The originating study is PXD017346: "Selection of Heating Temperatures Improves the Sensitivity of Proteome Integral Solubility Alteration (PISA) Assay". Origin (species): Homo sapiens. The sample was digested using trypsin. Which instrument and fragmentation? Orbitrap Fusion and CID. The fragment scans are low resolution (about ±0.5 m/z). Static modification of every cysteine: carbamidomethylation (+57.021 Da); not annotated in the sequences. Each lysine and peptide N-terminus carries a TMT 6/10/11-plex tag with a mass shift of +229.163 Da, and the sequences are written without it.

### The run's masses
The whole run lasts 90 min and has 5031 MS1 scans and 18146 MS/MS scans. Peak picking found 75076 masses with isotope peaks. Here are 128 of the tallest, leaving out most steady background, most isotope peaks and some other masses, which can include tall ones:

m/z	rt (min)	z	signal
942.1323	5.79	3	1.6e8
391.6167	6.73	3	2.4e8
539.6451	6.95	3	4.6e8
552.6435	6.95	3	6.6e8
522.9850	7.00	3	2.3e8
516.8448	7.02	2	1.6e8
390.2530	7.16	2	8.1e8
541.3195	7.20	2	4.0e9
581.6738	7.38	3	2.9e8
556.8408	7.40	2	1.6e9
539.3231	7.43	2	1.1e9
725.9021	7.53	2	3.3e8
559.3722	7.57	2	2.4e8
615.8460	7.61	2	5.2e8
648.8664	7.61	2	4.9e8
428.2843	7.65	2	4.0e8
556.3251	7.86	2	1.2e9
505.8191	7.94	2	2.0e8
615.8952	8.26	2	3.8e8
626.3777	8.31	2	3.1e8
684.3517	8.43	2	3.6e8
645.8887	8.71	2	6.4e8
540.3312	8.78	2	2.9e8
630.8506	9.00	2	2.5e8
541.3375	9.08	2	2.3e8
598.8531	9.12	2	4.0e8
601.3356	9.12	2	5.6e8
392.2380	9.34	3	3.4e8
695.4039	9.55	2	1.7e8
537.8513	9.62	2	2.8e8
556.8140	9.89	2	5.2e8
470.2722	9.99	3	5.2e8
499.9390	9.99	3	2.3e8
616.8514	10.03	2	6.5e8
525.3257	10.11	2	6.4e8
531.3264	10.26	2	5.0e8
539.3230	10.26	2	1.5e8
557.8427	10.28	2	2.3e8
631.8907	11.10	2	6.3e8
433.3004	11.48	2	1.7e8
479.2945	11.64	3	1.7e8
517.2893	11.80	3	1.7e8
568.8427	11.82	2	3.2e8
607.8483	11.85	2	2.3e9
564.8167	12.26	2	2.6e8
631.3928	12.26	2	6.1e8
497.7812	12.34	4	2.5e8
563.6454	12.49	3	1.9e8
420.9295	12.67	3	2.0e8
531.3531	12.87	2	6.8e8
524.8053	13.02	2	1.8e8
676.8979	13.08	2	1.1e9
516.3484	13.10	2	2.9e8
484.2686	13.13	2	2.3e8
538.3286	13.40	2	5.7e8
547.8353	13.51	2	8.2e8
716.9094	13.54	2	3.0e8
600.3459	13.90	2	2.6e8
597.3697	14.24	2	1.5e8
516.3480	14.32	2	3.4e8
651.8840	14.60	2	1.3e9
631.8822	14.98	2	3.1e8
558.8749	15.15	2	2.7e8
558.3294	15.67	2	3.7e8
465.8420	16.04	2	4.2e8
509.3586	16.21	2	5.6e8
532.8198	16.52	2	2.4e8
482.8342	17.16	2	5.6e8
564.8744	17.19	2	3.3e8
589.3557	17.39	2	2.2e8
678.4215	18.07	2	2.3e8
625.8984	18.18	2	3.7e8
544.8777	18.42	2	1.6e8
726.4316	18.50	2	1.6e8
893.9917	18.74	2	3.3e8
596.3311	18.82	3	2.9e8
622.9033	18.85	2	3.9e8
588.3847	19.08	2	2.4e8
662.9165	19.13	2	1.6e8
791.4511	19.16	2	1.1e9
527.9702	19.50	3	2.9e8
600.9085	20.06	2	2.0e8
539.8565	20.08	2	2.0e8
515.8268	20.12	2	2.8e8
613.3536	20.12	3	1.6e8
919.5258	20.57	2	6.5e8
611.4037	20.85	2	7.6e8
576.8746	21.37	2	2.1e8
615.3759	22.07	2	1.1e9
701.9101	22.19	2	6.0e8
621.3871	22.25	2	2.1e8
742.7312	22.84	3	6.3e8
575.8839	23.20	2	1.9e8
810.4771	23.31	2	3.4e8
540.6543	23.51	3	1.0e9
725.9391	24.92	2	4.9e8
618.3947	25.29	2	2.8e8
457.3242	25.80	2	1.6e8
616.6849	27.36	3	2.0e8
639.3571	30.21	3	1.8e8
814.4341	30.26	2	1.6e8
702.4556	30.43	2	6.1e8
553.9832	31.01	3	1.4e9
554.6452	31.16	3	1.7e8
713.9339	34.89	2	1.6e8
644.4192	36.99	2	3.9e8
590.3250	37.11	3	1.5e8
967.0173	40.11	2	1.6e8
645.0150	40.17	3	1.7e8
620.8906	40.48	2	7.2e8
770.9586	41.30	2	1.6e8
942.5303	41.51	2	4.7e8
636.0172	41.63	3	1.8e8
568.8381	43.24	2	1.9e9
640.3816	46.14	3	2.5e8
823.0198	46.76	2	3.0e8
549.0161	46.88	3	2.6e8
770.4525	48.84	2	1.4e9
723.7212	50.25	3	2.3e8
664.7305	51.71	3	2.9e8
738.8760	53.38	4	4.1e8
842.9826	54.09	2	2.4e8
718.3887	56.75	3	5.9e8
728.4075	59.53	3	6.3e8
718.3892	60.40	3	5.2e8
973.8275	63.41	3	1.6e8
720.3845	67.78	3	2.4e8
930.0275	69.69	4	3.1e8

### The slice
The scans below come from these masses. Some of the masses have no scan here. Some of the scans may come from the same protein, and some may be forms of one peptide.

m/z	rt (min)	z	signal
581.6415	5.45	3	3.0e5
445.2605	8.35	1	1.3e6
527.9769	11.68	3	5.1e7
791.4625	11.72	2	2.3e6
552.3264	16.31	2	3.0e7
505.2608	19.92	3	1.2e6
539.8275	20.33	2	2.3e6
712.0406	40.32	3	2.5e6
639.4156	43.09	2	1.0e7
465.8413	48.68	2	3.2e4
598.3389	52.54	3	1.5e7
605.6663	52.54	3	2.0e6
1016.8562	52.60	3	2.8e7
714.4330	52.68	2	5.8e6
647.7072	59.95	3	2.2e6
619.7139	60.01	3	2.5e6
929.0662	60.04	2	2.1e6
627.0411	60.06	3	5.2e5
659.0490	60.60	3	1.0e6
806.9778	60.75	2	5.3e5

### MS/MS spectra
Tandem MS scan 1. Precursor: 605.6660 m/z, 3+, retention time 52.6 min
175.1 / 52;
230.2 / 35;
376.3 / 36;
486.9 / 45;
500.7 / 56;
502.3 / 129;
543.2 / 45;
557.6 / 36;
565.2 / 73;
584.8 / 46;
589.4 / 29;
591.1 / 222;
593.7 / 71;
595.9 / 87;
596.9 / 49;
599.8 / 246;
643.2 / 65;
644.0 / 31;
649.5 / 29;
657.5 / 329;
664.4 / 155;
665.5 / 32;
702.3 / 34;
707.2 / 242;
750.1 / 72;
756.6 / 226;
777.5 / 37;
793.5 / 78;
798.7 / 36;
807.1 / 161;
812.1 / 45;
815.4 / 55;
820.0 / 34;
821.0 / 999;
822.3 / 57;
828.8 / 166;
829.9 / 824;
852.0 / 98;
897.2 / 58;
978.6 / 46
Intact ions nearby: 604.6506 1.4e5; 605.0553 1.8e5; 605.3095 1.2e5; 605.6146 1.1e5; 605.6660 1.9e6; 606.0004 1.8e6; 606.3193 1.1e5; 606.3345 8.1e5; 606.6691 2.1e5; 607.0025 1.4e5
Proposed peptide: STFVLSNLAEVVER, carrying a sodium ion in place of a proton (+21.982 Da) at an undetermined site [90%]
From: F-box only protein 22 (FBXO22, Q8NEZ5)
Peak identities: 175.1 (y1); 502.3 (y4); 750.1 (y13^2); 565.2 (b3); 664.4 (b4); 777.5 (b5); 978.6 (b7); 657.5 (b10^2); 707.2 (b11^2); 756.6 (b12^2); 821.0 (b13^2); 812.1 (b13-H2O^2); 599.8 (precursor-H2O^3); 665.5 (b4 13C)

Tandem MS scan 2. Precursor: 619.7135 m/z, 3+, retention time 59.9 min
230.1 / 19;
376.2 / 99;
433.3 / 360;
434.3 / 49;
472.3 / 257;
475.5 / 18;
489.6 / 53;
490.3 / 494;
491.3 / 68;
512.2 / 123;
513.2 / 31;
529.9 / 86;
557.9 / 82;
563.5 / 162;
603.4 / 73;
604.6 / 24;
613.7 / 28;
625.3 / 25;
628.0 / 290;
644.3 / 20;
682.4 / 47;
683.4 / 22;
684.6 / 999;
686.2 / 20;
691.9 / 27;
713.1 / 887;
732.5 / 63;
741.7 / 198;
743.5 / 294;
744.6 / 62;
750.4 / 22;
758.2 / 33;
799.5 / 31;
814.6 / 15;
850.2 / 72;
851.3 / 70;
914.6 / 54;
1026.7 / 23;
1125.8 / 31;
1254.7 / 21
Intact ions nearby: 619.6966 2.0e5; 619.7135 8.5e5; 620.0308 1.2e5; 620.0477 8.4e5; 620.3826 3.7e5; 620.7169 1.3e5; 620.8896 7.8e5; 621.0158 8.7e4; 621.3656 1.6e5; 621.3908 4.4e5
Proposed peptide: SILTVPWVELGGK [99%]
From: Oxysterol-binding protein-related protein 11 (OSBPL11, Q9BXB4)
Peak identities: 376.2 (y1); 433.3 (y2); 490.3 (y3); 603.4 (y4); 732.5 (y5); 557.9 (y8^2); 644.3 (b4); 743.5 (b5); 1026.7 (b7); 1125.8 (b8); 563.5 (b8^2); 1254.7 (b9); 628.0 (b9^2); 684.6 (b10^2); 713.1 (b11^2); 741.7 (b12^2); 472.3 (y3-H2O); 613.7 (precursor-H2O^3); 434.3 (y2 13C); 491.3 (y3 13C); 604.6 (y4 13C); 744.6 (b5 13C)

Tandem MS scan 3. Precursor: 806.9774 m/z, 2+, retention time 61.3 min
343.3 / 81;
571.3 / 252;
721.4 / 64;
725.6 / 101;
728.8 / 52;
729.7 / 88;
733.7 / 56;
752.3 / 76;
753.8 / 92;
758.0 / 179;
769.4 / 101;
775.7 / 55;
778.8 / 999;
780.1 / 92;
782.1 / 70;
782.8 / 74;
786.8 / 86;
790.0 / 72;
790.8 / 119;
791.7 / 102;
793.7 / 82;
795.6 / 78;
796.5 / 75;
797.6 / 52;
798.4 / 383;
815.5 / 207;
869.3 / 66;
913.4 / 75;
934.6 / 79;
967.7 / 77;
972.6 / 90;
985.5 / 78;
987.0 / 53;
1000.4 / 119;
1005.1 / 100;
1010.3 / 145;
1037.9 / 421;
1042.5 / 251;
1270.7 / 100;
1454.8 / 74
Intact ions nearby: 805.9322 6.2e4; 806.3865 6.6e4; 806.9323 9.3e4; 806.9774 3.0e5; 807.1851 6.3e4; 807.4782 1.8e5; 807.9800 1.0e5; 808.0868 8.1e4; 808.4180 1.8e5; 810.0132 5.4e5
Proposed peptide: IIDEDGLLNLIR [90%]
From: Replication factor C subunit 1 (RFC1, P35251)
Peak identities: 798.4 (y7); 913.4 (y8); 1042.5 (y9); 1270.7 (y11); 343.3 (b1); 571.3 (b3); 815.5 (b5); 985.5 (b7)

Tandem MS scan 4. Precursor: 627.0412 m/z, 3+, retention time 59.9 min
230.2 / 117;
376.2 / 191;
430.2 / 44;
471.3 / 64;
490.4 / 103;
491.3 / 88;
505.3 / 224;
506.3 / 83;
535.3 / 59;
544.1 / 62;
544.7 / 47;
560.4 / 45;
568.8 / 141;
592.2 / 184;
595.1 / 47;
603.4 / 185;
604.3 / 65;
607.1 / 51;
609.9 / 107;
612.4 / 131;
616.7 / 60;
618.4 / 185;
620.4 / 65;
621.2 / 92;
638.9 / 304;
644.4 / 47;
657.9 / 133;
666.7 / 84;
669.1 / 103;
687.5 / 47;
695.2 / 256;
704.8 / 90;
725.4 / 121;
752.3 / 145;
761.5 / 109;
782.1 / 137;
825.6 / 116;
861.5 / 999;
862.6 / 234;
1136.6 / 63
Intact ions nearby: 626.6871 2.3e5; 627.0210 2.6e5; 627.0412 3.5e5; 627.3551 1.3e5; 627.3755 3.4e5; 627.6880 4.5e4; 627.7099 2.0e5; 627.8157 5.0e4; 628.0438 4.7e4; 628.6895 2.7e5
Against scan 2, the neutral mass is about 21.98 Da heavier. Shared peaks include scan 2's b4, y1, y3 and y4. Moved by the same mass, divided by the ion's charge: scan 2's b9^2 to 638.9, b12^2 to 752.3, y8^2 to 568.8.
Proposed peptide: SILTVPWVELGGK + a sodium ion in place of a proton (+21.982 Da) (site open) [90%]
From: Oxysterol-binding protein-related protein 11 (OSBPL11, Q9BXB4)
Peak identities: 376.2 (y1); 490.4 (y3); 603.4 (y4); 1136.6 (y8); 568.8 (y8^2); 618.4 (y9^2); 669.1 (y10^2); 782.1 (y12^2); 430.2 (b2); 644.4 (b4); 638.9 (b9^2); 752.3 (b12^2); 725.4 (y11^2 or b5-H2O); 621.2 (precursor-H2O^3); 604.3 (y4 13C)

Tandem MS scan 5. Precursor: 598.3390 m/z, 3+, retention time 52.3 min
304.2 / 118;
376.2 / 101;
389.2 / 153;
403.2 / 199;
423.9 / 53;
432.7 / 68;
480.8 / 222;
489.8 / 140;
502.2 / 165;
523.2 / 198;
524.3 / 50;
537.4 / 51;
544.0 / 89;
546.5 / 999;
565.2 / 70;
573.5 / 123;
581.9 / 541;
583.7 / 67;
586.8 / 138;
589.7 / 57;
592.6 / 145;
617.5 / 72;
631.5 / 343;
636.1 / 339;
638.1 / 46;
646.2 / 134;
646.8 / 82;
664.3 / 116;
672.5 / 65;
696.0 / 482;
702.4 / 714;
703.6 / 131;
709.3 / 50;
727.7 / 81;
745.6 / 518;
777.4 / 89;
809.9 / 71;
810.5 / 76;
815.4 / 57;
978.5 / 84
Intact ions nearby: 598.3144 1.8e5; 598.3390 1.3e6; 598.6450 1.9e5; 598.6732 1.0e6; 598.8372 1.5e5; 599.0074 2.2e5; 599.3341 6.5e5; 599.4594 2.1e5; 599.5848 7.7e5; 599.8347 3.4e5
Compared with scan 1, the neutral mass is about 21.98 Da lighter. Recurring here: scan 1's b4, b5, b7 and y4. Shifted by that mass, divided by the ion's charge: that scan's b10^2 to 646.2, b11^2 to 696.0, b12^2 to 745.6, b13^2 to 809.9.
Proposed peptide: STFVLSNLAEVVER [99%]
From: F-box only protein 22 (FBXO22, Q8NEZ5)
Peak identities: 304.2 (y2); 403.2 (y3); 502.2 (y4); 631.5 (y5); 702.4 (y6); 815.4 (y7); 664.3 (b4); 777.4 (b5); 389.2 (b5^2); 432.7 (b6^2); 978.5 (b7); 489.8 (b7^2); 546.5 (b8^2); 581.9 (b9^2); 646.2 (b10^2); 696.0 (b11^2); 745.6 (b12^2); 809.9 (b13^2); 480.8 (b7-H2O^2); 592.6 (precursor-H2O^3); 703.6 (y6 13C)

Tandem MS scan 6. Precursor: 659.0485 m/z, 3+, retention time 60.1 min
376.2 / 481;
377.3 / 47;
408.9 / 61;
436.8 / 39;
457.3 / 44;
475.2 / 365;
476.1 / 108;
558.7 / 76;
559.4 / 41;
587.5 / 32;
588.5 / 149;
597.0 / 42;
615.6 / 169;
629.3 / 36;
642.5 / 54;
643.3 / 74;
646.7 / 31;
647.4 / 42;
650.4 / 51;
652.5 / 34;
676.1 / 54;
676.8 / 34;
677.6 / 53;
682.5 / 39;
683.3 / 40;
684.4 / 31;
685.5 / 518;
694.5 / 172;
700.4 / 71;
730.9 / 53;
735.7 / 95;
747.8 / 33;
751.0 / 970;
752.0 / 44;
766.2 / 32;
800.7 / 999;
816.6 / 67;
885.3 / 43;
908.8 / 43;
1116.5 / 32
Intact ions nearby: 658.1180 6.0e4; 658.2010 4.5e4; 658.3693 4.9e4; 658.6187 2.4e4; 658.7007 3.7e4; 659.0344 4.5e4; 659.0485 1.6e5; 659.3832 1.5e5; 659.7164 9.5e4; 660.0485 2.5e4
Proposed peptide: VAQALCEDLSALVK [90%]
From: Dystonin (DST, Q03001)
Peak identities: 376.2 (y1); 475.2 (y2); 588.5 (y3); 1116.5 (b8); 558.7 (b8^2); 615.6 (b9^2); 694.5 (b11^2); 751.0 (b12^2); 800.7 (b13^2); 457.3 (y2-H2O); 685.5 (b11-H2O^2); 377.3 (y1 13C); 476.1 (y2 13C)

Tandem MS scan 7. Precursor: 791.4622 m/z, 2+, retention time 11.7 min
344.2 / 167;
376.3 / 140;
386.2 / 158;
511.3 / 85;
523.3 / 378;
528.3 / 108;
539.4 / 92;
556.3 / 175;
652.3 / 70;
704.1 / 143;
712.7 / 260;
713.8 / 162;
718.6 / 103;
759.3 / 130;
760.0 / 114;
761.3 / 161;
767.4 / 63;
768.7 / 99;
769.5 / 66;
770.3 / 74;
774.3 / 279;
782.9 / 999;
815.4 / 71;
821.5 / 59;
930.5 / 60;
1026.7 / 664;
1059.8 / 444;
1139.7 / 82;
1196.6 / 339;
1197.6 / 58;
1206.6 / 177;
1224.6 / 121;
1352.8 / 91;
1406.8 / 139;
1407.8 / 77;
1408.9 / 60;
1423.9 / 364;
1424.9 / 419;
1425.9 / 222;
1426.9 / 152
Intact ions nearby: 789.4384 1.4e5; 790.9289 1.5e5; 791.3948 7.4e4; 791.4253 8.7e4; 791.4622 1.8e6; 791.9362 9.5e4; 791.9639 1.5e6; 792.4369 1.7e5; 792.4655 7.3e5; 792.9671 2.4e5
Proposed peptide: RGIPNYEFK [99%]
From: Ubiquitin recognition factor in ER-associated degradation protein 1 (UFD1, Q92890)
Peak identities: 376.3 (y1); 523.3 (y2); 652.3 (y3); 815.4 (y4); 1026.7 (y6); 1139.7 (y7); 1196.6 (y8); 386.2 (b1); 556.3 (b3); 767.4 (b5); 930.5 (b6); 1206.6 (b8); 539.4 (b3-NH3); 528.3 (a3); 782.9 (precursor-H2O^2); 1197.6 (y8 13C)

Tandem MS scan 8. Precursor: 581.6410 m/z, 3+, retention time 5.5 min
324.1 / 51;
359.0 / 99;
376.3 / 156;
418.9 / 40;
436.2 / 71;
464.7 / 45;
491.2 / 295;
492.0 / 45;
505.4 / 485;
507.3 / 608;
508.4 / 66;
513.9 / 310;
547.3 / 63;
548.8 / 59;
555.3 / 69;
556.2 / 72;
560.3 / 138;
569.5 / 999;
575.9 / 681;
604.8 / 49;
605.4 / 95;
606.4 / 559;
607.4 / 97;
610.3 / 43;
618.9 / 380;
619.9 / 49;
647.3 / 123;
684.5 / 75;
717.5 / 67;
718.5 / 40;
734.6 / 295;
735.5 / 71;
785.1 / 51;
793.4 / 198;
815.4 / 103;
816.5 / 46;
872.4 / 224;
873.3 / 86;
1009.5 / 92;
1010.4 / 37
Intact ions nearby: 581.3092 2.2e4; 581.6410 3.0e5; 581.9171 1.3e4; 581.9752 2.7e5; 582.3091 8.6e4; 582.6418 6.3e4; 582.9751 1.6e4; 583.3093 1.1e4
Proposed peptide: EQCPAGHQVMK [99%]
From: Endonuclease 8-like 2 (NEIL2, Q969S2)
Peak identities: 376.3 (y1); 507.3 (y2); 606.4 (y3); 734.6 (y4); 436.2 (y5^2); 464.7 (y6^2); 548.8 (y8^2); 647.3 (b3); 815.4 (b5); 872.4 (b6); 1009.5 (b7); 505.4 (b7^2); 569.5 (b8^2); 618.9 (b9^2); 560.3 (b8-H2O^2); 575.9 (precursor-H2O^3); 508.4 (y2 13C); 607.4 (y3 13C); 735.5 (y4 13C); 816.5 (b5 13C); 873.3 (b6 13C); 1010.4 (b7 13C)

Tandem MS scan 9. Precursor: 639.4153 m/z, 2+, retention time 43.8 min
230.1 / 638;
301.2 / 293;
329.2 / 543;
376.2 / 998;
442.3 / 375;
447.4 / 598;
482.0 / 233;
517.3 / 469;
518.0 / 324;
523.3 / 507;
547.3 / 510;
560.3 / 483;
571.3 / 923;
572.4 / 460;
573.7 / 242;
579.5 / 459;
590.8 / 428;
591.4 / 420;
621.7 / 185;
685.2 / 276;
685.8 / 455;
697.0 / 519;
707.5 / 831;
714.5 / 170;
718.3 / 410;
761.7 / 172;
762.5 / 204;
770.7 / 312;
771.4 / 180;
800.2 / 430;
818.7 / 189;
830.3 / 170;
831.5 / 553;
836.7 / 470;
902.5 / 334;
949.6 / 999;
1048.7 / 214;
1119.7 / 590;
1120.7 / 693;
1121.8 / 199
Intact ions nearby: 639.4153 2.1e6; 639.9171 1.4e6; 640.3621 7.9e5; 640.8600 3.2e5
Proposed peptide: VLEFLAK [99%]
From: Melanoma-associated antigen B2 (MAGEB2, O15479) (or a close relative)
Peak identities: 376.2 (y1); 447.4 (y2); 560.3 (y3); 707.5 (y4); 949.6 (y6); 329.2 (b1); 442.3 (b2); 571.3 (b3); 718.3 (b4); 831.5 (b5); 902.5 (b6); 301.2 (a1); 572.4 (b3 13C)

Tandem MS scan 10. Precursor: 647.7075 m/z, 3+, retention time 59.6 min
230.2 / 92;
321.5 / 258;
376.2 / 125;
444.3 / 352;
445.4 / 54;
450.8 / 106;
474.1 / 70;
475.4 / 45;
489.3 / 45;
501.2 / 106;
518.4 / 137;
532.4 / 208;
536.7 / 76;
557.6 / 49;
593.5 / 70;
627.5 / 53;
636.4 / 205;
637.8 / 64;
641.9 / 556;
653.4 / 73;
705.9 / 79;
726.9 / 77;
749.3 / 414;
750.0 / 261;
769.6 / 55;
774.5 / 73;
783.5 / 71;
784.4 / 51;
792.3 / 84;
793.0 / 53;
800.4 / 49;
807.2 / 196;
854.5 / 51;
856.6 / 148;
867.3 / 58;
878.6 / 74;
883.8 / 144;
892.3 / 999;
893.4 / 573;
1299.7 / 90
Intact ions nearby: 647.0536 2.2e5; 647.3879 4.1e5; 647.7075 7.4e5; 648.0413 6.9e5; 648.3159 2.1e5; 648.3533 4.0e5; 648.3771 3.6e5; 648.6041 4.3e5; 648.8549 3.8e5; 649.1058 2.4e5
Proposed peptide: VDLLNQEIEFLK with a sodium ion in place of a proton (+21.982 Da); the site is not settled [90%]
From: Keratin, type II cytoskeletal 2 epidermal (KRT2, P35908) (or a close relative), a common contaminant
Peak identities: 376.2 (y1); 489.3 (y2); 878.6 (y5); 749.3 (y10^2); 807.2 (y11^2); 444.3 (b2); 557.6 (b3); 532.4 (b7^2); 726.9 (b10^2); 783.5 (b11^2); 627.5 (y8-H2O^2); 774.5 (b11-H2O^2); 636.4 (y3 or y8^2); 641.9 (precursor-H2O^3); 445.4 (b2 13C)

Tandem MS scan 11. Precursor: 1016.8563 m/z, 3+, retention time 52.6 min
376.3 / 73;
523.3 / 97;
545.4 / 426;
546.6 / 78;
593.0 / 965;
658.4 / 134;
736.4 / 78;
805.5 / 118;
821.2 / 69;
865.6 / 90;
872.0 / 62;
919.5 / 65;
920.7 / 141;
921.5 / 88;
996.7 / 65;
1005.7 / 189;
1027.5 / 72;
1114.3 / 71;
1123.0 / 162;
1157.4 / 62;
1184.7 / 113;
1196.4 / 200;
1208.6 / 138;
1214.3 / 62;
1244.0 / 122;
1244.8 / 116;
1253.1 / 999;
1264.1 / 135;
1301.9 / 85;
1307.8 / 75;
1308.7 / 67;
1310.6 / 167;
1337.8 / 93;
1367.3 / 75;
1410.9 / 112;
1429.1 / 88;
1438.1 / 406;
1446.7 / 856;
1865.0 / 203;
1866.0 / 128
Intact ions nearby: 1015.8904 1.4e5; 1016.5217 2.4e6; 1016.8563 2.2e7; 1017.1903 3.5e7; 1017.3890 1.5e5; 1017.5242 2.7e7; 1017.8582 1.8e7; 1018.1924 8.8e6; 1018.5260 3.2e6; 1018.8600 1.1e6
Proposed peptide: SLDLFNCEVTNLNDYRENVFK [99%]
From: Acidic leucine-rich nuclear phosphoprotein 32 family member A (ANP32A, P39687)
Peak identities: 376.3 (y1); 523.3 (y2); 736.4 (y4); 865.6 (y5); 1184.7 (y7); 593.0 (y7^2); 821.2 (y11^2); 920.7 (y13^2); 1123.0 (y16^2); 1196.4 (y17^2); 1253.1 (y18^2); 1310.6 (y19^2); 545.4 (b3); 658.4 (b4); 805.5 (b5); 919.5 (b6); 1208.6 (b8); 1307.8 (b9); 1865.0 (b14); 1157.4 (b17^2); 1214.3 (b18^2); 1264.1 (b19^2); 1005.7 (b15-H2O^2); 1308.7 (b9 13C); 1866.0 (b14 13C)

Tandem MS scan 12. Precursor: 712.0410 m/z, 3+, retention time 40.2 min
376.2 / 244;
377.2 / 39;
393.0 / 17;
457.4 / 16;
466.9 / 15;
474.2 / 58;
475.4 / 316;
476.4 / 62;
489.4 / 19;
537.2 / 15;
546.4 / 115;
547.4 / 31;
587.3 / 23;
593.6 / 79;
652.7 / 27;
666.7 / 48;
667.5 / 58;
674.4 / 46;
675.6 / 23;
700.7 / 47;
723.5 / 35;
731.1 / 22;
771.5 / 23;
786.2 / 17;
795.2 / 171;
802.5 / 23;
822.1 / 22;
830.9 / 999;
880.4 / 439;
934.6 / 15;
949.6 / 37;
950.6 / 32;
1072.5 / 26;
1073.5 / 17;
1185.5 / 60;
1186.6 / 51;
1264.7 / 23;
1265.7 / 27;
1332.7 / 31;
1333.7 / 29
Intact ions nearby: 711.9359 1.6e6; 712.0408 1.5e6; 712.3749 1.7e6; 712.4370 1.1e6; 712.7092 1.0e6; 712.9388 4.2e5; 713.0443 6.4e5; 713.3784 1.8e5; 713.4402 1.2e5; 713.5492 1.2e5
Proposed peptide: EQFCDYLFQQAVK [99%]
From: Protein pelota homolog (PELO, Q9BRX2)
Peak identities: 376.2 (y1); 475.4 (y2); 546.4 (y3); 674.4 (y4); 802.5 (y5); 949.6 (y6); 1072.5 (b6); 1185.5 (b7); 1332.7 (b8); 666.7 (b8^2); 731.1 (b9^2); 795.2 (b10^2); 830.9 (b11^2); 880.4 (b12^2); 377.2 (y1 13C); 476.4 (y2 13C); 547.4 (y3 13C); 1073.5 (b6 13C); 1186.6 (b7 13C); 1333.7 (b8 13C)

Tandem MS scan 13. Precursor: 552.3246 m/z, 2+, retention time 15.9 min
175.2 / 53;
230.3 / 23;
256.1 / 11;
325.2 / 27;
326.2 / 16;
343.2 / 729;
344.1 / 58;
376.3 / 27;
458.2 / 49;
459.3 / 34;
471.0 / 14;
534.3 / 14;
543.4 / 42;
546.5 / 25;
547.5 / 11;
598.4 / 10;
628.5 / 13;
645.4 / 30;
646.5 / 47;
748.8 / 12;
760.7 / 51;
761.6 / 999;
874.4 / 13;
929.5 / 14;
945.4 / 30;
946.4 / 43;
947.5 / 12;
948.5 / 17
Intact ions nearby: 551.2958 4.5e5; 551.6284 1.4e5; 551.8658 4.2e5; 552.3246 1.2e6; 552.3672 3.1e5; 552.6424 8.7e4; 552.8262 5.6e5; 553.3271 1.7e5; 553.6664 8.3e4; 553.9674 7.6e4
Proposed peptide: GLFVDPAR [99%]
From: DDB1- and CUL4-associated factor 10 (DCAF10, Q5QP82)
Peak identities: 175.2 (y1); 343.2 (y3); 458.2 (y4); 646.5 (b4); 761.6 (b5); 929.5 (b7); 325.2 (y3-H2O); 628.5 (b4-H2O); 543.4 (precursor-H2O^2)

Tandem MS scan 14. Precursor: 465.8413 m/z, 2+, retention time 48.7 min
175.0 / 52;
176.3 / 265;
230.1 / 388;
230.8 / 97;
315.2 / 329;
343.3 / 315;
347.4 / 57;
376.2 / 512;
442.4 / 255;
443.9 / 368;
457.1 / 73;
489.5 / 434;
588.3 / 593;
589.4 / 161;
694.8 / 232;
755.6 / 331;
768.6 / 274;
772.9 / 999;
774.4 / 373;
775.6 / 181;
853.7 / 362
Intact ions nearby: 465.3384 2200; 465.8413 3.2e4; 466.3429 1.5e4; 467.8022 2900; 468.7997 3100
Proposed peptide: no reliable match

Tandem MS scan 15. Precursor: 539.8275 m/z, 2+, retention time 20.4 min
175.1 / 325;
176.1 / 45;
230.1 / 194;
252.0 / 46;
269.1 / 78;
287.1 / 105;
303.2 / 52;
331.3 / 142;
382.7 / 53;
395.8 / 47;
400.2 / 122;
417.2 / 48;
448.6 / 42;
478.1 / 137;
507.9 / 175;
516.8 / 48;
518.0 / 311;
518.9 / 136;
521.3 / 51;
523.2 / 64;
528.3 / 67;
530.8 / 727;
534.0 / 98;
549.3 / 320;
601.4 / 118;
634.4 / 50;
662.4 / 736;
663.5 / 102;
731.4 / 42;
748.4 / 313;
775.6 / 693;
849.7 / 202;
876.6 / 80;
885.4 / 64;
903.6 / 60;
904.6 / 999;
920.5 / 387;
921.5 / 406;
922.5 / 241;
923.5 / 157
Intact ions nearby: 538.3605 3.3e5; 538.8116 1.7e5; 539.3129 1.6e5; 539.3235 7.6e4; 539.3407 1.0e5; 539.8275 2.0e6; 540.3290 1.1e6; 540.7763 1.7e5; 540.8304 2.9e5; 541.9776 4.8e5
Proposed peptide: TFAILER [99%]
From: Beta-1,3-glucosyltransferase (B3GLCT, Q6Y288)
Peak identities: 175.1 (y1); 417.2 (y3); 601.4 (y5); 748.4 (y6); 331.3 (b1); 478.1 (b2); 549.3 (b3); 662.4 (b4); 775.6 (b5); 904.6 (b6); 287.1 (y2-NH3); 400.2 (y3-NH3); 731.4 (y6-NH3); 303.2 (a1); 521.3 (a3); 634.4 (a4); 876.6 (a6); 530.8 (precursor-H2O^2); 663.5 (b4 13C)

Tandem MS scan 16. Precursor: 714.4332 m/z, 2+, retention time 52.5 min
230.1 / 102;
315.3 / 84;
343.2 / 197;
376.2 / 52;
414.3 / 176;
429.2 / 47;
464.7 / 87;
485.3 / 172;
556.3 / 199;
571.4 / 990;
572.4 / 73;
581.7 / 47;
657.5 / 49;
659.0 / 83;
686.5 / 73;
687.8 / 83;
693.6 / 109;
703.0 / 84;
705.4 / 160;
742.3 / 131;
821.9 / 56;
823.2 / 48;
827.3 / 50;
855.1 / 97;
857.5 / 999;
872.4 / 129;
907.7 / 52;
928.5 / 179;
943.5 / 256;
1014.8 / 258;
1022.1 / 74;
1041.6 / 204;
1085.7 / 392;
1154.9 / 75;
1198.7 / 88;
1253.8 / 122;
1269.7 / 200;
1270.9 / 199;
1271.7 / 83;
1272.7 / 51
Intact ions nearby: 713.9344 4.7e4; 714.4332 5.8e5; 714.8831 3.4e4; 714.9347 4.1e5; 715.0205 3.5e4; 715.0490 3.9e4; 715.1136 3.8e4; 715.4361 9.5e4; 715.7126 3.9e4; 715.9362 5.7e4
Proposed peptide: LAAAWDALIVR [99%]
From: ADP-dependent glucokinase (ADPGK, Q9BRR6)
Peak identities: 571.4 (y5); 686.5 (y6); 872.4 (y7); 943.5 (y8); 1085.7 (y10); 343.2 (b1); 414.3 (b2); 485.3 (b3); 556.3 (b4); 742.3 (b5); 857.5 (b6); 928.5 (b7); 1041.6 (b8); 1154.9 (b9); 1253.8 (b10); 315.3 (a1); 705.4 (precursor-H2O^2); 572.4 (y5 13C)

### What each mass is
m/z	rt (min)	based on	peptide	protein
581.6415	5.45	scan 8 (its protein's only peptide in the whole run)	EQCPAGHQVMK	NEIL2 (rests on one peptide)
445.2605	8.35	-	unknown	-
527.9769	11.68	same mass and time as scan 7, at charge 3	RGIPNYEFK	UFD1
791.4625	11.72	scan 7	RGIPNYEFK	UFD1
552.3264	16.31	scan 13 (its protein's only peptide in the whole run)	GLFVDPAR	DCAF10 (rests on one peptide)
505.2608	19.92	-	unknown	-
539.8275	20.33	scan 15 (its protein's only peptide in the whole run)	TFAILER	B3GLCT (rests on one peptide)
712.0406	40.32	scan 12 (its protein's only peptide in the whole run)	EQFCDYLFQQAVK	PELO (rests on one peptide)
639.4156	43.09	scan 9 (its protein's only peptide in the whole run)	VLEFLAK	MAGEB2 (or a close relative) (rests on one peptide)
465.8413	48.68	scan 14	unknown	-
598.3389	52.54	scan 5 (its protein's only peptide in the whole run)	STFVLSNLAEVVER	FBXO22 (rests on one peptide)
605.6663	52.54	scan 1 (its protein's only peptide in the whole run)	STFVLSNLAEVVER and a sodium ion in place of a proton (+21.982 Da), position not fixed by the fragments	FBXO22 (rests on one peptide)
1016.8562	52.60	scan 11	SLDLFNCEVTNLNDYRENVFK	ANP32A
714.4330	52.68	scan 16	LAAAWDALIVR	ADPGK
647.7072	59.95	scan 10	VDLLNQEIEFLK plus a sodium ion in place of a proton (+21.982 Da), site not determined	KRT2 (or a close relative), a contaminant
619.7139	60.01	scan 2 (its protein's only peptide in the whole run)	SILTVPWVELGGK	OSBPL11 (rests on one peptide)
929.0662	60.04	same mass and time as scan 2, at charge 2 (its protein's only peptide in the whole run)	SILTVPWVELGGK	OSBPL11 (rests on one peptide)
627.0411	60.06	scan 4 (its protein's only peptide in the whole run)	SILTVPWVELGGK with a sodium ion in place of a proton (+21.982 Da); the site is not settled	OSBPL11 (rests on one peptide)
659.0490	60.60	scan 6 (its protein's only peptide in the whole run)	VAQALCEDLSALVK	DST (rests on one peptide)
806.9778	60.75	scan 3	IIDEDGLLNLIR	RFC1